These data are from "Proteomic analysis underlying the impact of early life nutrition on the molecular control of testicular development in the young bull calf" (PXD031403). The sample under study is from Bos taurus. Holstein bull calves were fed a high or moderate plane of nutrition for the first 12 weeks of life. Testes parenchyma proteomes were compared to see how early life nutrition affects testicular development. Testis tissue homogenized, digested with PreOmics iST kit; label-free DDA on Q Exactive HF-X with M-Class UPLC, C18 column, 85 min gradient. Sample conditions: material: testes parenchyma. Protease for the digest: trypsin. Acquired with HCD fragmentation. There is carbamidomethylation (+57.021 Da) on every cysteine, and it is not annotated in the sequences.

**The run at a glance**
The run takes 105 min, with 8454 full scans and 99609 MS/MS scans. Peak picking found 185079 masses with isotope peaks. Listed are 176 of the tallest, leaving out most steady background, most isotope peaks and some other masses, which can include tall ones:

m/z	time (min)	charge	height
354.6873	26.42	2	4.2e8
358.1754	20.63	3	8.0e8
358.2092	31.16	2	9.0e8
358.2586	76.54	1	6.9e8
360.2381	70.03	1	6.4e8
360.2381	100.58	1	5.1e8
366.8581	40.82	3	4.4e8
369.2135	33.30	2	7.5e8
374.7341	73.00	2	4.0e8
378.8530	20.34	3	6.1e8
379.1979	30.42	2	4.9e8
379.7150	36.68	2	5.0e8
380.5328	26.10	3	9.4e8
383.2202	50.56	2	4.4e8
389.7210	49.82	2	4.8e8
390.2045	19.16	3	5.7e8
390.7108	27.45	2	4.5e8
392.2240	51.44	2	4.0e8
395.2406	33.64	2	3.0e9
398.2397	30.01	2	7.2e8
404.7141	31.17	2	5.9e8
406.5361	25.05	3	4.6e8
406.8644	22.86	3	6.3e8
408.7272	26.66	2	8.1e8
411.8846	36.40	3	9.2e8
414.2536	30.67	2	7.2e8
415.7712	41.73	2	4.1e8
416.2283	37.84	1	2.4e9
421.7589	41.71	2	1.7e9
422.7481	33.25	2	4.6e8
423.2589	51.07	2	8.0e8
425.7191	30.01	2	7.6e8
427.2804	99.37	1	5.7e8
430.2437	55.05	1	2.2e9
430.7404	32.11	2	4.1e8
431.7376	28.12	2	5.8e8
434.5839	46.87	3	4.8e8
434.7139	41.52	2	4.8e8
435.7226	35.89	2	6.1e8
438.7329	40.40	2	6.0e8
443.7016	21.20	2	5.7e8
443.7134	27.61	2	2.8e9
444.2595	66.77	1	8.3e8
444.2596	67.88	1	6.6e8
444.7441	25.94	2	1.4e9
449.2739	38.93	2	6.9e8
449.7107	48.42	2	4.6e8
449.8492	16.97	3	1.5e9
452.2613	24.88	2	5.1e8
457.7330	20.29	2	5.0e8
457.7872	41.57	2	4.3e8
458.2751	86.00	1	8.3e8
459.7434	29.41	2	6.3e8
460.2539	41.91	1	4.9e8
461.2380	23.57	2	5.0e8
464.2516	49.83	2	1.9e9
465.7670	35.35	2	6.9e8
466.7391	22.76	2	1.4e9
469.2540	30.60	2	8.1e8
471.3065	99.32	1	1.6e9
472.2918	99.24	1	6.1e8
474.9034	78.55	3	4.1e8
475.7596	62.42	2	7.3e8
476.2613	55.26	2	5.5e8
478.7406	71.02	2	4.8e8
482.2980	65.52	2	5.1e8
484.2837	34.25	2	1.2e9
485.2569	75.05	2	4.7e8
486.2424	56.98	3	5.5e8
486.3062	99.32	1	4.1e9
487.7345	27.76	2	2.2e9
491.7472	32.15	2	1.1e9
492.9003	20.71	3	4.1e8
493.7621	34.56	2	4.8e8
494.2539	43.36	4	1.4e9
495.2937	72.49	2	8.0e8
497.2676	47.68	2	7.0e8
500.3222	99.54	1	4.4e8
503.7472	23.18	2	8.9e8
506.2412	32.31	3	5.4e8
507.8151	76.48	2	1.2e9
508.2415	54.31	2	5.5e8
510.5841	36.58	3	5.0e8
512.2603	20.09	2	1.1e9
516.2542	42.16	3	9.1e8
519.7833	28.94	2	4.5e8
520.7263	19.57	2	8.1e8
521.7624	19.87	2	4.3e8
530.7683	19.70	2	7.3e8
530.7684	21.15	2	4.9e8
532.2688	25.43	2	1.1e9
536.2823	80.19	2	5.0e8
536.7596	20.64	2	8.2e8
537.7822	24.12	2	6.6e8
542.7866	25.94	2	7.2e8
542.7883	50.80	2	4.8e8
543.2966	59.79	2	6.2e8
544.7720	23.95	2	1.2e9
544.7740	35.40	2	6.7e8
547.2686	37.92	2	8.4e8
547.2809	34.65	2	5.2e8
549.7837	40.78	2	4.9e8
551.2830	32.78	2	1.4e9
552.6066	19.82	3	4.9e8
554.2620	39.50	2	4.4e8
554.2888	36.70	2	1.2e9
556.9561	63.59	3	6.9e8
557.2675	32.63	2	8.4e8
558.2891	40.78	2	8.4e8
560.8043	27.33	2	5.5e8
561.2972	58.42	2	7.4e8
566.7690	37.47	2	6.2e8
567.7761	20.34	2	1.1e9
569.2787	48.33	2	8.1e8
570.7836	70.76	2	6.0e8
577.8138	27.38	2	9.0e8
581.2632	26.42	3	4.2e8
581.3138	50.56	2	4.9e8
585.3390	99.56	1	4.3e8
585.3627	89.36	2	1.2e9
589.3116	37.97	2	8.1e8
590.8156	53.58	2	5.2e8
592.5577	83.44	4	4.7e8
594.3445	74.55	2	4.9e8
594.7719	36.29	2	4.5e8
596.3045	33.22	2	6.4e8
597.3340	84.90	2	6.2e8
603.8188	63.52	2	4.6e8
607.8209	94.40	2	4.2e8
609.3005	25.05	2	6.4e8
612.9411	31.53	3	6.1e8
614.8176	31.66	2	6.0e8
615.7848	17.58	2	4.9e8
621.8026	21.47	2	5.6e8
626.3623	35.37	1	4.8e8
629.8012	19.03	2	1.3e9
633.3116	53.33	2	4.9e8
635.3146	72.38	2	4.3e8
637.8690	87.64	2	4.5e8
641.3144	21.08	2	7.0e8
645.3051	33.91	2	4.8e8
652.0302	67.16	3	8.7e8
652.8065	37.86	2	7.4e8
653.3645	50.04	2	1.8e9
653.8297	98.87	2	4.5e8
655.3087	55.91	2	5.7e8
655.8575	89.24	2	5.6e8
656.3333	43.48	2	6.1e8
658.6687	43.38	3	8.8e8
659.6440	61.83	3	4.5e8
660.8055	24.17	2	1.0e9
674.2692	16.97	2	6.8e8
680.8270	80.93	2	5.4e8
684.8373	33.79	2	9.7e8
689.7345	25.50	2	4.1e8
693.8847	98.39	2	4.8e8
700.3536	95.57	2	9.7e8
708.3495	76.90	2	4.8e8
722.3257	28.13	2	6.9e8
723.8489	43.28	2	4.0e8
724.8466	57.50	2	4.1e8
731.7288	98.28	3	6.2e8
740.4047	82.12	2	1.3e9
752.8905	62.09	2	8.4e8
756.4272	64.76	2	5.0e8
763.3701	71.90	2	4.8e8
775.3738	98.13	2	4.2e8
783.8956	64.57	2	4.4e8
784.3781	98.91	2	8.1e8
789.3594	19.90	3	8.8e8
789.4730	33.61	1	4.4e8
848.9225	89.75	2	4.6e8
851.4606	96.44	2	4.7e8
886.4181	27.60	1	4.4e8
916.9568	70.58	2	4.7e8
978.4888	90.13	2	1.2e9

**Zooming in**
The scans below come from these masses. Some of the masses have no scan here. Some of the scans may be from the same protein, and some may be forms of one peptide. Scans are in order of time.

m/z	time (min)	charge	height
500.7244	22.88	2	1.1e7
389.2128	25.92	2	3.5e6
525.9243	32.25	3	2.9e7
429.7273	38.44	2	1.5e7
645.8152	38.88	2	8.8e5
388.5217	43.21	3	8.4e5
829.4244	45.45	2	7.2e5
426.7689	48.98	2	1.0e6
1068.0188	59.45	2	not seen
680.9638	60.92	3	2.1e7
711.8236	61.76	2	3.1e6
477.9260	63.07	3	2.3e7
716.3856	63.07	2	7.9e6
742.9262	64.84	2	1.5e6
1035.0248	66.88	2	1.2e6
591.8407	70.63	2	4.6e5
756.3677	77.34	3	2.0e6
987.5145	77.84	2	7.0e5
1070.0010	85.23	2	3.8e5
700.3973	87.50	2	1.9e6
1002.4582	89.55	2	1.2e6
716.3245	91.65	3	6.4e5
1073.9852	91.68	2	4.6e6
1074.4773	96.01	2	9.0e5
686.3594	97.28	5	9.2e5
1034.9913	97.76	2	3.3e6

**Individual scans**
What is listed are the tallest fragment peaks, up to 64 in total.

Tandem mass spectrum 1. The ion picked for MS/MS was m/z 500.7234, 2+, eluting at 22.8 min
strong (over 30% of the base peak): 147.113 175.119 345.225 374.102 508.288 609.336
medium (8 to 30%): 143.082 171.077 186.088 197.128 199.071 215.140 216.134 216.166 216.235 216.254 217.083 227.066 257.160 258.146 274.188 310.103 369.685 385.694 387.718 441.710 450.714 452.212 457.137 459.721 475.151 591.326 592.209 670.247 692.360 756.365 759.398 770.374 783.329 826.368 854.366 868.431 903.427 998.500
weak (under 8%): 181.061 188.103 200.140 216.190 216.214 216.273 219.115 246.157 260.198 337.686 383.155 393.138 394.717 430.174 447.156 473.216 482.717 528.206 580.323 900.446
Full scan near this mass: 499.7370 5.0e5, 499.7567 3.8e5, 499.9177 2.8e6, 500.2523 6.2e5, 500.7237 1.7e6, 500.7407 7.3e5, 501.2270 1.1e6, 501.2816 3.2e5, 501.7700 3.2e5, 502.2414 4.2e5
Possible peptides: {"EDM[+15.9949]TYAVR": "near certain, 99%"}
From: Serine/arginine-rich splicing factor 1 (SRSF1, Q0VCY7)
Ions assigned: 175.12 y1 | 217.08 a2 | 227.07 b2-H2O | 257.16 y2-NH3 | 274.19 y2 | 345.23 y3 | 369.69 y6-H2O 2+ | 374.10 b3-H2O | 475.15 b4-H2O | 508.29 y4 | 591.33 y5-H2O | 609.34 y5 | 756.37 y6 | 854.37 y7-NH3

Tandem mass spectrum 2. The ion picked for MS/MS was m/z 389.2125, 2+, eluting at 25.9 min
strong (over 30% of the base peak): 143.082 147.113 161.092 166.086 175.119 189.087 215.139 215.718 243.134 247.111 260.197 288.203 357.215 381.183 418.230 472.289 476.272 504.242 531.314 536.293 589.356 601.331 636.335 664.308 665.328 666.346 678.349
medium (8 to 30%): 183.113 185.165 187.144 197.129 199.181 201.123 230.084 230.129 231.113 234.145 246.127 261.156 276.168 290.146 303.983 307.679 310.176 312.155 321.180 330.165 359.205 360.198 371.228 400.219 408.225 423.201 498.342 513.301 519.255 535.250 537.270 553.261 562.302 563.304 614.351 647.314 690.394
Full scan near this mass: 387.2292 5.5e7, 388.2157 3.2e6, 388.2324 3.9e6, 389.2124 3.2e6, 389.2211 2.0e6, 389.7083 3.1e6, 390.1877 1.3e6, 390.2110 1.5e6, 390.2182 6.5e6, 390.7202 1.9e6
Possible peptides: {"VM[+15.9949]LPSSK": "near certain, 99%"}
From: WASH complex subunit 2A (WASHC2A, F1MTG3)
Ions assigned: 147.11 y1 | 183.11 b2-CH4SO | 234.15 y2 | 247.11 b2 | 321.18 y3 | 357.22 prec-CH4SO 2+ | 360.20 b3 | 400.22 y4-H2O | 418.23 y4 | 513.30 y5-H2O | 531.31 y5 | 614.35 y6-CH4SO | 678.35 y6

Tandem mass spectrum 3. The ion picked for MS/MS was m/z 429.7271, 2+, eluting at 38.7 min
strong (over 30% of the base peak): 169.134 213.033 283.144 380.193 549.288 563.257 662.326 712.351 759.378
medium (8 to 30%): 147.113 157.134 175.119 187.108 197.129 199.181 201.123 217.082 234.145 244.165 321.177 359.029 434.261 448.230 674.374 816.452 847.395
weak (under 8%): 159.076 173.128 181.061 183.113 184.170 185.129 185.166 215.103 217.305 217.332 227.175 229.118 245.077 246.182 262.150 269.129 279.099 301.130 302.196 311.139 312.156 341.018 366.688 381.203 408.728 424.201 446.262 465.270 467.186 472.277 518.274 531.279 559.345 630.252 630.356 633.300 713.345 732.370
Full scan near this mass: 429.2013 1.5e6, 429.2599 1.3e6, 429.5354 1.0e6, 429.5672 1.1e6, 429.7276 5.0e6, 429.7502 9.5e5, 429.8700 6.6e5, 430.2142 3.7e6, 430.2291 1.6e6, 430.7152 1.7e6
Possible peptides: {"VPVDWSR": "near certain, 99%"}
From: Lymphocyte cytosolic protein 1 (LCP1, A0A3Q1LSN0)
Ions assigned: 169.13 a2 | 175.12 y1 | 187.11 int(VD-CO) | 197.13 b2 | 215.10 int(VD) | 262.15 y2 | 312.16 int(PVD) | 380.19 y6 2+ | 448.23 y3 | 563.26 y4 | 662.33 y5 | 759.38 y6
Probably co-isolated: FYDLSSK [z=2] - 147.11 y1 | 234.15 y2 | 311.14 b2 | 321.18 y3 | 434.26 y4 | 549.29 y5 | 712.35 y6

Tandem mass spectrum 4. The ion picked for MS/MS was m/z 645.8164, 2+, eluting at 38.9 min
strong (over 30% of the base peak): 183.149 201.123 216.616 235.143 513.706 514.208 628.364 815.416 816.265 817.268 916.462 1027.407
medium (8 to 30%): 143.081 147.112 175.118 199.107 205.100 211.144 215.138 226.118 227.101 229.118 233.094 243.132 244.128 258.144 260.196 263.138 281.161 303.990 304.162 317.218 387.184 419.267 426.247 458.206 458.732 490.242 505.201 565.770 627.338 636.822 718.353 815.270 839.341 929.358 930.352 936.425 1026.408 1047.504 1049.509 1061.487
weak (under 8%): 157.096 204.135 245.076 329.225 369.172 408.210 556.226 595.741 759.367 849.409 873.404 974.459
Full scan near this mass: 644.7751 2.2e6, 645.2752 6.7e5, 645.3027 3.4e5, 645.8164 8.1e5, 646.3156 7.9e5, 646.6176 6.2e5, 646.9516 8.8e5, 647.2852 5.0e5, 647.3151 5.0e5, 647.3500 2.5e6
Possible peptides: {"AATMTPAEEELK": "near certain, 99%"}
From: Rab3 GTPase-activating protein catalytic subunit (RAB3GAP1, A0A3Q1MFP2)
Ions assigned: 143.08 b2 | 147.11 y1 | 226.12 b3-H2O | 244.13 b3 | 260.20 y2 | 408.21 y7 2+ | 458.21 b5-H2O | 458.73 y8 2+ | 556.23 int(PAEEE) | 565.77 y10-H2O 2+ | 718.35 y6 | 815.42 y7 | 916.46 y8 | 1047.50 y9

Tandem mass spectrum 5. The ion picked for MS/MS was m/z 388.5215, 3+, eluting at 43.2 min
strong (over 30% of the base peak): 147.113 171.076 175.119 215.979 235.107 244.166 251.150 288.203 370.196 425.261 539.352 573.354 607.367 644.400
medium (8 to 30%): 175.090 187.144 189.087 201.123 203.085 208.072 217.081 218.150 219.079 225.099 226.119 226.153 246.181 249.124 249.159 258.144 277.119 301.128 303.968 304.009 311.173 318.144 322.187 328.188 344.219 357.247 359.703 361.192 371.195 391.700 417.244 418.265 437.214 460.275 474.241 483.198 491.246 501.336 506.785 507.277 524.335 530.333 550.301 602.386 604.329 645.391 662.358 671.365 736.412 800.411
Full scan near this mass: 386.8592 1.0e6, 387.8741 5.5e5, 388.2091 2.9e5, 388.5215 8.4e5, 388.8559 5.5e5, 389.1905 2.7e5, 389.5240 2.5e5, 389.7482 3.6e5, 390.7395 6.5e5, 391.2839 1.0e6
Possible peptides: {"TDFEM[+15.9949]VHLR": "near certain, 99%"}
From: Rab3 GTPase-activating protein catalytic subunit (RAB3GAP1, A0A3Q1MFP2)
Ions assigned: 175.12 y1 | 189.09 a2 | 217.08 b2 | 288.20 y2 | 391.70 y6-H2O 2+ | 425.26 y3 | 474.24 y7 2+ | 524.34 y4 | 607.37 y5-CH4SO | 671.37 y5 | 736.41 y6-CH4SO | 800.41 y6

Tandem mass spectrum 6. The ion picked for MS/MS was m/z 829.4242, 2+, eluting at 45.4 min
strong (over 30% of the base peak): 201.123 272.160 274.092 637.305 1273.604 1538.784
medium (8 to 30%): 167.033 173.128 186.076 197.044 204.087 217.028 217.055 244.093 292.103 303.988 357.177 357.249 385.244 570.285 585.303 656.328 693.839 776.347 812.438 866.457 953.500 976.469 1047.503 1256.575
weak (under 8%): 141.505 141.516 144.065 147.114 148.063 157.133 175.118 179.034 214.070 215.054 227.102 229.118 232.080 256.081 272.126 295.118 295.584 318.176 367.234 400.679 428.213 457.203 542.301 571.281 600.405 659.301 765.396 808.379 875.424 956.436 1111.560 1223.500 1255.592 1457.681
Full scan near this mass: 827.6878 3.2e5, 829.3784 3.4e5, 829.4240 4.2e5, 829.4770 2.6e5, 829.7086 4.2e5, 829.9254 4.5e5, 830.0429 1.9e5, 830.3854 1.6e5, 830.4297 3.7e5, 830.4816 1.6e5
Possible peptides: {"TVALPEATVNQTDGNK": "near certain, 99%"}
From: WASH complex subunit 2A (WASHC2A, F1MTG3)
Ions assigned: 147.11 y1 | 173.13 a2 | 201.12 b2 | 227.10 int(PE) | 272.16 b3 | 318.18 y3 | 357.25 a4 | 367.23 b4-H2O | 385.24 b4 | 637.31 y12 2+ | 693.84 y13 2+ | 776.35 y7 | 875.42 y8 | 976.47 y9 | 1047.50 y10 | 1255.59 y12-H2O | 1256.58 y12-NH3 | 1273.60 y12 | 1538.78 y15-H2O

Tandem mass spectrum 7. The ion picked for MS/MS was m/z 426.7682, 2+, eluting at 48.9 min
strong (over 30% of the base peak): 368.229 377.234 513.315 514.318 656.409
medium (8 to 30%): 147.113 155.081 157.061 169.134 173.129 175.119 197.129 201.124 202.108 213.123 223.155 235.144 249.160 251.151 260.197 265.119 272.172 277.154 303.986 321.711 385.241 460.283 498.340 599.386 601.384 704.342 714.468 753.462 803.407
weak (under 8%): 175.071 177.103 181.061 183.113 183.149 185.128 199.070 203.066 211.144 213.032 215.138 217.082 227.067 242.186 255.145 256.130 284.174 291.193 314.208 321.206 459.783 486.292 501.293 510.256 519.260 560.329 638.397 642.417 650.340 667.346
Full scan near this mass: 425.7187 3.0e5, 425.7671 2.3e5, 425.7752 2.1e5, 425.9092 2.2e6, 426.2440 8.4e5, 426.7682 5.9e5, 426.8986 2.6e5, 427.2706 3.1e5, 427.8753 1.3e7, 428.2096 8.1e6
Possible peptides: {"VPGTLLPR": "near certain, 99%"}
From: Axin interactor, dorsalization-associated protein (AIDA, E1BG08)
Ions assigned: 155.08 int(PG) | 169.13 a2 | 175.12 y1 | 183.15 int(LP-CO) | 197.13 b2 | 211.14 int(LP) | 215.14 int(TL) | 255.15 y2-NH3 | 256.13 int(PGT) | 272.17 y2 | 291.19 y5-H2O 2+ | 368.23 y3-NH3 | 377.23 y7 2+ | 498.34 y4 | 599.39 y5 | 638.40 y6-H2O | 656.41 y6 | 753.46 y7

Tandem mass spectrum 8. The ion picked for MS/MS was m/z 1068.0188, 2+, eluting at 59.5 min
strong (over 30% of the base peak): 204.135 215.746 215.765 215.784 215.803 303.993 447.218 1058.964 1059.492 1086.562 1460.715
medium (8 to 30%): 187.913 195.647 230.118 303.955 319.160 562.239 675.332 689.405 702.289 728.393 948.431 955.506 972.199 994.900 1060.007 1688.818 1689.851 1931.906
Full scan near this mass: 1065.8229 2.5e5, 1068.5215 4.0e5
Possible peptides: {"VREITENLMTTGDLDQDGK": "near certain, 99%"}
From: Lymphocyte cytosolic protein 1 (LCP1, A0A3Q1LSN0)
Ions assigned: 204.14 y2 | 319.16 y3 | 447.22 y4 | 562.24 y5 | 675.33 y6 | 728.39 b6 | 948.43 y9 | 955.51 b8 | 1059.49 prec-NH3 2+ | 1086.56 b9 | 1460.72 b13 | 1688.82 b15 | 1931.91 b17

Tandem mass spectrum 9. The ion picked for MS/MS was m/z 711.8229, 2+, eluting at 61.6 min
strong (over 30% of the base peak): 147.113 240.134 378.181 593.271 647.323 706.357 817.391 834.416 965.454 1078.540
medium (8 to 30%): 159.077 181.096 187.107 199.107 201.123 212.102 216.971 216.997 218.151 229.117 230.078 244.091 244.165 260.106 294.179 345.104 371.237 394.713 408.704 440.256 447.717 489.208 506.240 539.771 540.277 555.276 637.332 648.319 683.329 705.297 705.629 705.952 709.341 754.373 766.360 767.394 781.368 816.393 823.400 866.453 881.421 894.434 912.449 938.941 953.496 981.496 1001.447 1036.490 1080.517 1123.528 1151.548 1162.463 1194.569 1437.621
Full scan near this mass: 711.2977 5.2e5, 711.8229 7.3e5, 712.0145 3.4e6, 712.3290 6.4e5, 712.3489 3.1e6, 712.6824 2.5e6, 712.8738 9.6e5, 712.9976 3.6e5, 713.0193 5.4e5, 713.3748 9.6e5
Possible peptides: {"DNDPDVDLFSGTK": "very likely, 90%"}
From: WASH complex subunit 2A (WASHC2A, F1MTG3)
Ions assigned: 147.11 y1 | 230.08 b2 | 345.10 b3 | 539.77 y10 2+ | 540.28 y10 2+ iso1 | 767.39 y7 | 866.45 y8 | 981.50 y9 | 1078.54 y10

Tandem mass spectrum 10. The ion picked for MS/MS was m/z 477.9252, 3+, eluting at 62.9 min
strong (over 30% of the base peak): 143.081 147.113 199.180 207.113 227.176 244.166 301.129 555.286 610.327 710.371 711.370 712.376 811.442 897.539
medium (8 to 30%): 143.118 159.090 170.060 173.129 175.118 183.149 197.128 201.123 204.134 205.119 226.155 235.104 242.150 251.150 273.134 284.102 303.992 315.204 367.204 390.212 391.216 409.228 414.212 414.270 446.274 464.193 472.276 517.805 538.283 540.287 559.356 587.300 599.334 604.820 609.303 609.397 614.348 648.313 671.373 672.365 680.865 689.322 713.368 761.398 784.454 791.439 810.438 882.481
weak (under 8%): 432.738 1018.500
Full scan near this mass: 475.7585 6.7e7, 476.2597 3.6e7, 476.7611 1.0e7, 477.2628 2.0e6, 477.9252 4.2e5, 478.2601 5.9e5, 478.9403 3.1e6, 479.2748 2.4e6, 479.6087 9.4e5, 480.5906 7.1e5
Possible peptides: {"AYYHLLEQVAPK": "near certain, 99%"}
From: Lymphocyte cytosolic protein 1 (LCP1, A0A3Q1LSN0)
Ions assigned: 147.11 y1 | 207.11 a2 | 226.16 y2-H2O | 244.17 y2 | 315.20 y3 | 414.21 int(YHL) | 414.27 y4 | 464.19 int(YYH) | 517.81 y9 2+ | 599.33 y10 2+ | 648.31 b5 | 671.37 y6 | 680.87 y11 2+ | 761.40 b6 | 784.45 y7 | 897.54 y8 | 1018.50 b8

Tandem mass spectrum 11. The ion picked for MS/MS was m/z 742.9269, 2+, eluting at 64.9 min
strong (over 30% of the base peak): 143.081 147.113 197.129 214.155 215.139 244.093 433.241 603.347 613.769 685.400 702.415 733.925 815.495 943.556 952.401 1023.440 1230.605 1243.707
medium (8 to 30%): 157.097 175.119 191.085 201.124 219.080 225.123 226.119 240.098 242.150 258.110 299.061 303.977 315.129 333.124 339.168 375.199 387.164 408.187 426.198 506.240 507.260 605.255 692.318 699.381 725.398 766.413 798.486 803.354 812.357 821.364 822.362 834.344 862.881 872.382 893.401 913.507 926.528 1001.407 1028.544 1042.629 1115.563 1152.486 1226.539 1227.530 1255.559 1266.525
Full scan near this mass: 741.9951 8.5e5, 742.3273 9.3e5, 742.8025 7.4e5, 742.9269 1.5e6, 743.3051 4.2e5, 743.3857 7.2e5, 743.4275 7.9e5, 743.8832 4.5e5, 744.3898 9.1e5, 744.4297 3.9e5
Possible peptides: {"QLGGSVQLVGIGTQK": "likely, 75%"}
Ions assigned: 147.11 y1 | 214.16 a2 | 225.12 b2-NH3 | 242.15 b2 | 339.17 b4-NH3 | 426.20 b5-NH3 | 433.24 y4 | 603.35 y6 | 702.42 y7 | 733.93 prec-H2O 2+ | 766.41 b8-NH3 | 815.50 y8 | 926.53 y9-NH3 | 943.56 y9 | 1042.63 y10 | 1243.71 y13

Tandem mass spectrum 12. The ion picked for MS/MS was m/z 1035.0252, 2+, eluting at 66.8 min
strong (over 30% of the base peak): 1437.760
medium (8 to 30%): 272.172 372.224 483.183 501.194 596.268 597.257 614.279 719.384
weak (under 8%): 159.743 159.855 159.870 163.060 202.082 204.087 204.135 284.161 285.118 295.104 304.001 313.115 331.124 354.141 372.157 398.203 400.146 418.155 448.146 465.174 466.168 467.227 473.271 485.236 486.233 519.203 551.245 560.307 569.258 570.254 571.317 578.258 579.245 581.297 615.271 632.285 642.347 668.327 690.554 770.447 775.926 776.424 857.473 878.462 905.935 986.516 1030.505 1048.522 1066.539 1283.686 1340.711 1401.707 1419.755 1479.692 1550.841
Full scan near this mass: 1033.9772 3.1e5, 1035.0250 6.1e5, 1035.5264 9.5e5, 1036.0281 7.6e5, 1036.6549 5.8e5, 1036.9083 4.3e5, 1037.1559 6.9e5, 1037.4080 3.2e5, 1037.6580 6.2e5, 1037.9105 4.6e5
Possible peptides: {"ESNSTIPGPSLESPISTPAGK": "near certain, 99%"}
From: Deaminated glutathione amidase (NIT1, Q32LH4)
Ions assigned: 202.08 int(SN) | 204.14 y2 | 313.12 b3-H2O | 331.12 b3 | 372.22 y4 | 400.15 b4-H2O | 418.16 b4 | 473.27 y5 | 501.19 b5-H2O | 519.20 b5 | 560.31 y6 | 581.30 int(PGPSLE) | 614.28 b6-H2O | 615.27 b6-NH3 | 632.29 b6 | 642.35 y13 2+ | 719.38 y15 2+ | 770.45 y8 | 775.93 y16 2+ | 776.42 y16 2+ iso1 | 857.47 y9 | 986.52 y10 | 1283.69 y13 | 1340.71 y14 | 1419.76 y15-H2O | 1437.76 y15 | 1550.84 y16

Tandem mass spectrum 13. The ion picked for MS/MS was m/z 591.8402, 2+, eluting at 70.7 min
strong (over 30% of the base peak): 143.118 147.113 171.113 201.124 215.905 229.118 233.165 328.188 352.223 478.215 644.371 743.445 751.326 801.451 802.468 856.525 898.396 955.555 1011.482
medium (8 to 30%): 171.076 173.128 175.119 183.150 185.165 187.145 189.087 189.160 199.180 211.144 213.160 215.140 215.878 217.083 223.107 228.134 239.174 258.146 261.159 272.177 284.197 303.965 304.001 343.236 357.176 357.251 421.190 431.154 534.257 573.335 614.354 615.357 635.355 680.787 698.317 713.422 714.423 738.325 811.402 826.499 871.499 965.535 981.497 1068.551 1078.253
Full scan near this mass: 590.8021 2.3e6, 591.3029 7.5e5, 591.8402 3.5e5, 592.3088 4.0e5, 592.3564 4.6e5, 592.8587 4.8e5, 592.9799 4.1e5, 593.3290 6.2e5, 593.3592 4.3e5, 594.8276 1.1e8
Possible peptides: {"GAVELENLPLK": "very likely, 90%"}
From: Vacuolar protein sorting 13 homolog D (VPS13D, A0ABI0NRI1)
Ions assigned: 147.11 y1 | 228.13 b3 | 357.18 b4 | 357.25 y3 | 713.42 y6 | 826.50 y7 | 955.56 y8
Probably co-isolated: AVLFCLSEDK [z=2] - 171.11 b2 | 284.20 b3 | 478.22 y4 | 751.33 y6 | 898.40 y7 | 1011.48 y8

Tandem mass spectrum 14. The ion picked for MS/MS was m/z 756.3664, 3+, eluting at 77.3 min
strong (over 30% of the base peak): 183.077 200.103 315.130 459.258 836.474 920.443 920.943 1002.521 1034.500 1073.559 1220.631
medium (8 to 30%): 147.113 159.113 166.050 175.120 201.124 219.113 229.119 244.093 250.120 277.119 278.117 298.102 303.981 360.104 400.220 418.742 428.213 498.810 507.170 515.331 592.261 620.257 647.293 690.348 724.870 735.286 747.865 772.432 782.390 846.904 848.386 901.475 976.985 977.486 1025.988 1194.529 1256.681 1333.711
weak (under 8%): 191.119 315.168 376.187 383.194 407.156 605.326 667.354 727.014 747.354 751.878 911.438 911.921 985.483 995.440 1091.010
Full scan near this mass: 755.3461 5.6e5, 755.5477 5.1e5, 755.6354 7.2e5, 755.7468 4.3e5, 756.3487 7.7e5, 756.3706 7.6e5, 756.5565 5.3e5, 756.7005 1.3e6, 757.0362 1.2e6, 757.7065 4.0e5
Possible peptides: {"AQDIFEDDIFATEANKPSQK": "near certain, 99%"}
From: WASH complex subunit 2A (WASHC2A, F1MTG3)
Ions assigned: 147.11 y1 | 183.08 b2-NH3 | 191.12 int(FA-CO) | 200.10 b2 | 201.12 int(DI-CO) | 219.11 int(FA) | 229.12 int(DI) | 244.09 int(QD) | 277.12 int(FE) | 298.10 b3-NH3 | 315.13 b3 | 360.10 int(EDD) | 376.19 int(DIF) | 400.22 a4 | 428.21 b4 | 459.26 y4 | 507.17 int(FEDD) | 667.35 y12 2+ | 724.87 y13 2+ | 772.43 y7 | 782.39 y14 2+ | 846.90 y15 2+ | 901.48 y8 | 911.44 y16-H2O 2+ | 911.92 y16-NH3 2+ | 920.44 y16 2+ | 920.94 y16 2+ iso1 | 976.99 y17 2+ | 977.49 y17 2+ iso1 | 1002.52 y9 | 1025.99 y18-NH3 2+ | 1034.50 y18 2+ | 1073.56 y10 | 1194.53 b10 | 1220.63 y11 | 1333.71 y12

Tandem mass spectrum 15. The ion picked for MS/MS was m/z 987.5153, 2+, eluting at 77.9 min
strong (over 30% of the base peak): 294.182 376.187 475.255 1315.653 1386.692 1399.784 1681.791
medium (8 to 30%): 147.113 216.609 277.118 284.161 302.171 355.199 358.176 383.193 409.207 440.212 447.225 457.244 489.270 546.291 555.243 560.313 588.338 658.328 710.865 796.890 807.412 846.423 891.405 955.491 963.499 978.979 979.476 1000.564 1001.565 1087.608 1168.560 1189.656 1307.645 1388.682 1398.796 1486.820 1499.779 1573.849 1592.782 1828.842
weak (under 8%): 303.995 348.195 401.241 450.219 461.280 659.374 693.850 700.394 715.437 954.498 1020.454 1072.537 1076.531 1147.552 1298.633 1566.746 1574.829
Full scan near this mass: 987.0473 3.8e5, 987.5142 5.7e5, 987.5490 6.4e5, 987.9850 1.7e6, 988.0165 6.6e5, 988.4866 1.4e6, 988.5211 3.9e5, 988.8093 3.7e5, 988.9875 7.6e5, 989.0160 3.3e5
Possible peptides: {"EFVVIAPAANNDAVLSESK": "near certain, 99%"}
From: Rab3 GTPase-activating protein catalytic subunit (RAB3GAP1, A0A3Q1MFP2)
Ions assigned: 147.11 y1 | 277.12 b2 | 348.20 a3 | 358.18 b3-H2O | 376.19 b3 | 450.22 y4 | 457.24 b4-H2O | 475.26 b4 | 588.34 b5 | 658.33 y13 2+ | 659.37 b6 | 693.85 y14 2+ | 1076.53 y10 | 1147.55 y11 | 1298.63 y13-NH3 | 1315.65 y13 | 1386.69 y14 | 1499.78 y15

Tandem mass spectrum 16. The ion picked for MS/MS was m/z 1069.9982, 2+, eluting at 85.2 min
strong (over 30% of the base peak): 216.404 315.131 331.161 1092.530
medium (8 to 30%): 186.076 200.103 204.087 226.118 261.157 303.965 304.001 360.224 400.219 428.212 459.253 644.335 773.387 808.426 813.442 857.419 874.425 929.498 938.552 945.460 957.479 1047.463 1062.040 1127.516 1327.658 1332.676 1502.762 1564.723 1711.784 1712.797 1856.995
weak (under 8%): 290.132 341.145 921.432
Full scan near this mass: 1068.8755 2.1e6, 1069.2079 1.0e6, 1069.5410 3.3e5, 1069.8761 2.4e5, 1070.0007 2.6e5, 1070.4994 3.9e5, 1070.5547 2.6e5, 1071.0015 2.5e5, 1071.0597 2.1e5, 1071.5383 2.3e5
Relative to scan 14, this peptide measures about 128.10 Da lighter. Recurring here: that scan's b2, b3 and b4. Moved by the same mass: that scan's y4 to 331.16 (y3 here), y7 to 644.34 (y6 here), y8 to 773.39 (y7 here), y9 to 874.43 (y8 here), y10 to 945.46 (y9 here).
Possible peptides: {"AQDIFEDDIFATEANKPSQ": "near certain, 99%"}
From: WASH complex subunit 2A (WASHC2A, F1MTG3)
Ions assigned: 200.10 b2 | 315.13 b3 | 331.16 y3 | 400.22 a4 | 428.21 b4 | 459.25 y4 | 644.34 y6 | 773.39 y7 | 874.43 y8 | 945.46 y9 | 1047.46 b9 | 1092.53 y10 | 1564.72 y14 | 1711.78 y15 | 1712.80 y15 iso1

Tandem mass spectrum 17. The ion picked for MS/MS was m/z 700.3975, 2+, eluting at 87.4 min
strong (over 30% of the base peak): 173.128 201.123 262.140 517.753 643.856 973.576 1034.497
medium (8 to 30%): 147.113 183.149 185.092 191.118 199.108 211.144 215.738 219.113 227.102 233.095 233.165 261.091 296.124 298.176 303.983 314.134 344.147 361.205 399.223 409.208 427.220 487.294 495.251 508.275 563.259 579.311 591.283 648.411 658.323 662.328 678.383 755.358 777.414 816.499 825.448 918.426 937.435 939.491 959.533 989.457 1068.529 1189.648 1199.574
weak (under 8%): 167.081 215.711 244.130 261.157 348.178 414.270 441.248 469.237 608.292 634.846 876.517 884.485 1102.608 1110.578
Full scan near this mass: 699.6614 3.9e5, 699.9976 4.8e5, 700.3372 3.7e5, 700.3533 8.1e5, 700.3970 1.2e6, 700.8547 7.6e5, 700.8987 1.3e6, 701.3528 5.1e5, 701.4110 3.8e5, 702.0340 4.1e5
Possible peptides: {"LPSEPGMTLLTIK": "near certain, 99%"}
From: Axin interactor, dorsalization-associated protein (AIDA, E1BG08)
Ions assigned: 147.11 y1 | 183.15 a2 | 211.14 b2 | 296.12 int(PSE-H2O) | 298.18 b3 | 314.13 int(PSE) | 399.22 a4 | 409.21 b4-H2O | 427.22 b4 | 487.29 y9 2+ | 634.85 y12-H2O 2+ | 643.86 y12 2+ | 876.52 y8 | 973.58 y9 | 1102.61 y10 | 1189.65 y11
Probably co-isolated: TVMENFVAFVDK [z=2] - 201.12 b2 | 262.14 y2 | 361.21 y3 | 508.28 y4 | 579.31 y5 | 678.38 y6 | 825.45 y7 | 939.49 y8 | 1068.53 y9 | 1199.57 y10

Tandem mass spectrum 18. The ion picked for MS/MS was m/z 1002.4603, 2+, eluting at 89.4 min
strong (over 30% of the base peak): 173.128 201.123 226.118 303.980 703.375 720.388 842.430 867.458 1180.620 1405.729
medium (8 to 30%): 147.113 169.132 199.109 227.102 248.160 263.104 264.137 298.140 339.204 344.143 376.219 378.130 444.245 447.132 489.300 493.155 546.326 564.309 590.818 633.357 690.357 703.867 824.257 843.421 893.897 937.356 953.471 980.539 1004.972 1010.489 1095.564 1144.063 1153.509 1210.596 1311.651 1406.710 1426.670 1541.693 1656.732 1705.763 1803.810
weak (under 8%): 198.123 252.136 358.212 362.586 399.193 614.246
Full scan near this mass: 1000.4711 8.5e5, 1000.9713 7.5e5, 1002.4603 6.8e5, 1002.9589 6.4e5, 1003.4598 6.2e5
Possible peptides: {"SIFDDDTDDIFSSGIQTK": "near certain, 99%"}
From: WASH complex subunit 2A (WASHC2A, F1MTG3)
Ions assigned: 147.11 y1 | 173.13 a2 | 201.12 b2 | 248.16 y2 | 263.10 int(FD) | 344.14 int(DDI) | 358.21 y3-H2O | 376.22 y3 | 378.13 int(FDD) | 489.30 y4 | 493.16 int(FDDD) | 546.33 y5 | 633.36 y6 | 720.39 y7 | 867.46 y8 | 893.90 y16-NH3 2+ | 980.54 y9 | 1095.56 y10 | 1210.60 y11 | 1311.65 y12 | 1426.67 y13 | 1541.69 y14 | 1656.73 y15 | 1803.81 y16

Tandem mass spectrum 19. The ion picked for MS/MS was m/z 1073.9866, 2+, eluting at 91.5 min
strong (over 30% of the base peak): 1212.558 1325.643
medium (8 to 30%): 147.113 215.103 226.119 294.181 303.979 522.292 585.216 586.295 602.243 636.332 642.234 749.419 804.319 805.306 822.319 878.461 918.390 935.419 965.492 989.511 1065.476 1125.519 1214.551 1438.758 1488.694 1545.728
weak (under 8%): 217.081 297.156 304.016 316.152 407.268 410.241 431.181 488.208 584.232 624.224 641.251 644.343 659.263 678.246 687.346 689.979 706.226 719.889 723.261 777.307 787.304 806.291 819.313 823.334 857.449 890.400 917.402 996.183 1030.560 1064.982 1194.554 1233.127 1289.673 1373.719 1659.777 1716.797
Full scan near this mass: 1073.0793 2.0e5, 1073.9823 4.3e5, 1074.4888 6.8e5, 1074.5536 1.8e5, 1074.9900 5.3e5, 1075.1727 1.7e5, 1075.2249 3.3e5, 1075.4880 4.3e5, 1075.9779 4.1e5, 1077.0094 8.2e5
Possible peptides: {"VDTDGNGYISCSELNDLFK": "near certain, 99%"}
From: Lymphocyte cytosolic protein 1 (LCP1, A0A3Q1LSN0)
Ions assigned: 147.11 y1 | 215.10 b2 | 217.08 int(DT) | 294.18 y2 | 316.15 b3 | 407.27 y3 | 431.18 b4 | 488.21 b5 | 522.29 y4 | 584.23 b6-H2O | 585.22 b6-NH3 | 602.24 b6 | 636.33 y5 | 641.25 b7-H2O | 642.23 b7-NH3 | 659.26 b7 | 749.42 y6 | 804.32 b8-H2O | 805.31 b8-NH3 | 822.32 b8 | 878.46 y7 | 917.40 b9-H2O | 918.39 b9-NH3 | 935.42 b9 | 965.49 y8 | 1064.98 prec-H2O 2+ | 1065.48 prec-NH3 2+ | 1125.52 y9 | 1194.55 y10-H2O | 1212.56 y10 | 1325.64 y11 | 1488.69 y12 | 1545.73 y13 | 1659.78 y14 | 1716.80 y15

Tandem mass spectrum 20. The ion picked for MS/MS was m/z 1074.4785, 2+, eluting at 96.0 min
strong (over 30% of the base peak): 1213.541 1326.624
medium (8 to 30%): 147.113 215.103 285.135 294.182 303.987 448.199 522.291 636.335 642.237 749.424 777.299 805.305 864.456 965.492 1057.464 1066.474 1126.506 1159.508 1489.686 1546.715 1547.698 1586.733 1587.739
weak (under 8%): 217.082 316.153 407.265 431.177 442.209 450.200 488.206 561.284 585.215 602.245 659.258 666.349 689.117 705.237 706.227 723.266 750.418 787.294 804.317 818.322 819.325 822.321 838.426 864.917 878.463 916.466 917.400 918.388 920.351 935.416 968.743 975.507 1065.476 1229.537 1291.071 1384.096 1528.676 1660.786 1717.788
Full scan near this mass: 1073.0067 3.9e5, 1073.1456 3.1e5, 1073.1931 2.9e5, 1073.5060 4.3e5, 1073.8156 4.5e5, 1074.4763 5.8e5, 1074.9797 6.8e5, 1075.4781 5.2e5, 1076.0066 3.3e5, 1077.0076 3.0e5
Possible peptides: none found

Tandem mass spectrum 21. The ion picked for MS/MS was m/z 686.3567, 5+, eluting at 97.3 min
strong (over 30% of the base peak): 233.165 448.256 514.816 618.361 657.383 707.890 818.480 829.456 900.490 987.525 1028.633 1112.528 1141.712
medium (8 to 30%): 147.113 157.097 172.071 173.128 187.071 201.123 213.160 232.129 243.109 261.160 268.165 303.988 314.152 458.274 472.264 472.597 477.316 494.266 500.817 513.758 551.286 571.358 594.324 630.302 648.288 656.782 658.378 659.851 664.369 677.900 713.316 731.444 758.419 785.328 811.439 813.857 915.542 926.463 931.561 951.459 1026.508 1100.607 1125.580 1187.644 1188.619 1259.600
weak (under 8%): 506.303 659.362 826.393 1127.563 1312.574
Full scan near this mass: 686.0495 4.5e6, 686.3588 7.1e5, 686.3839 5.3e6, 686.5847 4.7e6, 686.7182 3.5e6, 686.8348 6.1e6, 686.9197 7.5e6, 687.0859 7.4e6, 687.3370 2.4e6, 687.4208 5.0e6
Possible peptides: {"AYYHLLEQVAPKGDEEGIPAVVIDMSGLREK": "toss-up, 60%"}
From: Lymphocyte cytosolic protein 1 (LCP1, A0A3Q1LSN0), if the peptide is right
Ions assigned: 147.11 y1 | 472.26 y13 3+ | 472.60 y13 3+ iso1 | 630.30 b5-H2O | 659.36 y12 2+ | 707.89 y13 2+
Probably co-isolated: NGANEGFHEAVGEIMSLSAATPHYLK [z=4] - 172.07 b2 | 243.11 b3 | 758.42 y6 | 829.46 y7 | 900.49 y8 | 987.53 y9 | 1100.61 y10 | 1187.64 y11

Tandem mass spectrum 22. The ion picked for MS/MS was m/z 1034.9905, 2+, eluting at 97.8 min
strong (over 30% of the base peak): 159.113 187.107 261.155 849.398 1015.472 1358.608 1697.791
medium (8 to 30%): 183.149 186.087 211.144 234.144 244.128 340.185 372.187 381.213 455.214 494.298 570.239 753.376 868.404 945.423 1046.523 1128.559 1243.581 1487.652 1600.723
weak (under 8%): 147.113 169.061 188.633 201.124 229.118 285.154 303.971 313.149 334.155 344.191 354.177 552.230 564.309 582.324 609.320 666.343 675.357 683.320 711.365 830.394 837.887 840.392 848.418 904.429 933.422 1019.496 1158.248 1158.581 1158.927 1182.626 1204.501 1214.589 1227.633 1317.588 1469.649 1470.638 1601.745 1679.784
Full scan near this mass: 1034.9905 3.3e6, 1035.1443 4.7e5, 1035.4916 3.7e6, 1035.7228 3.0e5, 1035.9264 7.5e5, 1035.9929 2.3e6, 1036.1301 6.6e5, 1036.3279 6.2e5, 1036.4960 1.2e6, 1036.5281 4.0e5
Possible peptides: {"SVGQPLEDDLFDSGDIFSK": "near certain, 99%"}
From: WASH complex subunit 2A (WASHC2A, F1MTG3)
Ions assigned: 147.11 y1 | 159.11 a2 | 183.15 int(PL-CO) | 186.09 int(GQ) | 187.11 b2 | 201.12 int(DL-CO) | 211.14 int(PL) | 229.12 int(DL) | 234.14 y2 | 244.13 b3 | 285.15 int(VGQ) | 340.19 int(PLE) | 344.19 a4 | 354.18 b4-H2O | 372.19 b4 | 381.21 y3 | 455.21 int(PLED) | 494.30 y4 | 564.31 b6-H2O | 570.24 int(PLEDD) | 582.32 b6 | 609.32 y5 | 666.34 y6 | 683.32 int(PLEDDL) | 711.37 b7 | 753.38 y7 | 840.39 y15-H2O 2+ | 849.40 y15 2+ | 868.40 y8 | 904.43 y16-H2O 2+ | 933.42 y17-NH3 2+ | 1015.47 y9 | 1128.56 y10 | 1243.58 y11 | 1358.61 y12 | 1469.65 y13-H2O | 1470.64 y13-NH3 | 1487.65 y13 | 1600.72 y14 | 1679.78 y15-H2O | 1697.79 y15

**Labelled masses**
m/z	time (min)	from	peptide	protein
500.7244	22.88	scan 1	EDM[+15.9949]TYAVR	SRSF1
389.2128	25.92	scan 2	VM[+15.9949]LPSSK	WASHC2A
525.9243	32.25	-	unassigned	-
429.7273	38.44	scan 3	VPVDWSR	LCP1
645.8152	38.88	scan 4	AATMTPAEEELK	RAB3GAP1
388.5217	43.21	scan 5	TDFEM[+15.9949]VHLR	RAB3GAP1
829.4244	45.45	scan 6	TVALPEATVNQTDGNK	WASHC2A
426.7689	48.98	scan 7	VPGTLLPR	AIDA
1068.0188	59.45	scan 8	VREITENLMTTGDLDQDGK	LCP1
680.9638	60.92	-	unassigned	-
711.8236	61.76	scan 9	DNDPDVDLFSGTK	WASHC2A
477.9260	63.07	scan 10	AYYHLLEQVAPK	LCP1
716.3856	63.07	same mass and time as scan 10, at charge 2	AYYHLLEQVAPK	LCP1
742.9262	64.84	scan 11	QLGGSVQLVGIGTQK (uncertain)	-
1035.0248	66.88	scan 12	ESNSTIPGPSLESPISTPAGK	NIT1
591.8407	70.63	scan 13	GAVELENLPLK	VPS13D
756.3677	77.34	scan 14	AQDIFEDDIFATEANKPSQK	WASHC2A
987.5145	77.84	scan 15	EFVVIAPAANNDAVLSESK	RAB3GAP1
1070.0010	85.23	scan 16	AQDIFEDDIFATEANKPSQ	WASHC2A
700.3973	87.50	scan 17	LPSEPGMTLLTIK	AIDA
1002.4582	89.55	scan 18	SIFDDDTDDIFSSGIQTK	WASHC2A
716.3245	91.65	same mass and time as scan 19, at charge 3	VDTDGNGYISCSELNDLFK	LCP1
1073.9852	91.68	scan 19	VDTDGNGYISCSELNDLFK	LCP1
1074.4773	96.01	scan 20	unassigned	-
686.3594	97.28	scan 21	AYYHLLEQVAPKGDEEGIPAVVIDMSGLREK (uncertain)	LCP1, if the peptide is right
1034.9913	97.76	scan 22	SVGQPLEDDLFDSGDIFSK	WASHC2A

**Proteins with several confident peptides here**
- Scans 2, 6, 9, 14, 16, 18 and 22: 7 peptides of WASH complex subunit 2A (WASHC2A, F1MTG3). These scans cover residues 493-508, 515-521, 851-863, 1113-1131, 1223-1242 and 1281-1298 of its 1333 residues.
- Scans 3, 8, 10 and 19: 4 peptides of Lymphocyte cytosolic protein 1 (LCP1, A0A3Q1LSN0). These scans cover residues 21-39, 50-68, 307-318 and 444-450 of its 636 residues. Scan 21 may belong here too.
- Scans 4, 5 and 15: 3 peptides of Rab3 GTPase-activating protein catalytic subunit (RAB3GAP1, A0A3Q1MFP2). These scans cover residues 126-144, 188-196 and 912-923 of its 989 residues.
- Scans 7 and 17: 2 peptides of Axin interactor, dorsalization-associated protein (AIDA, E1BG08). These scans cover residues 152-172 of its 306 residues.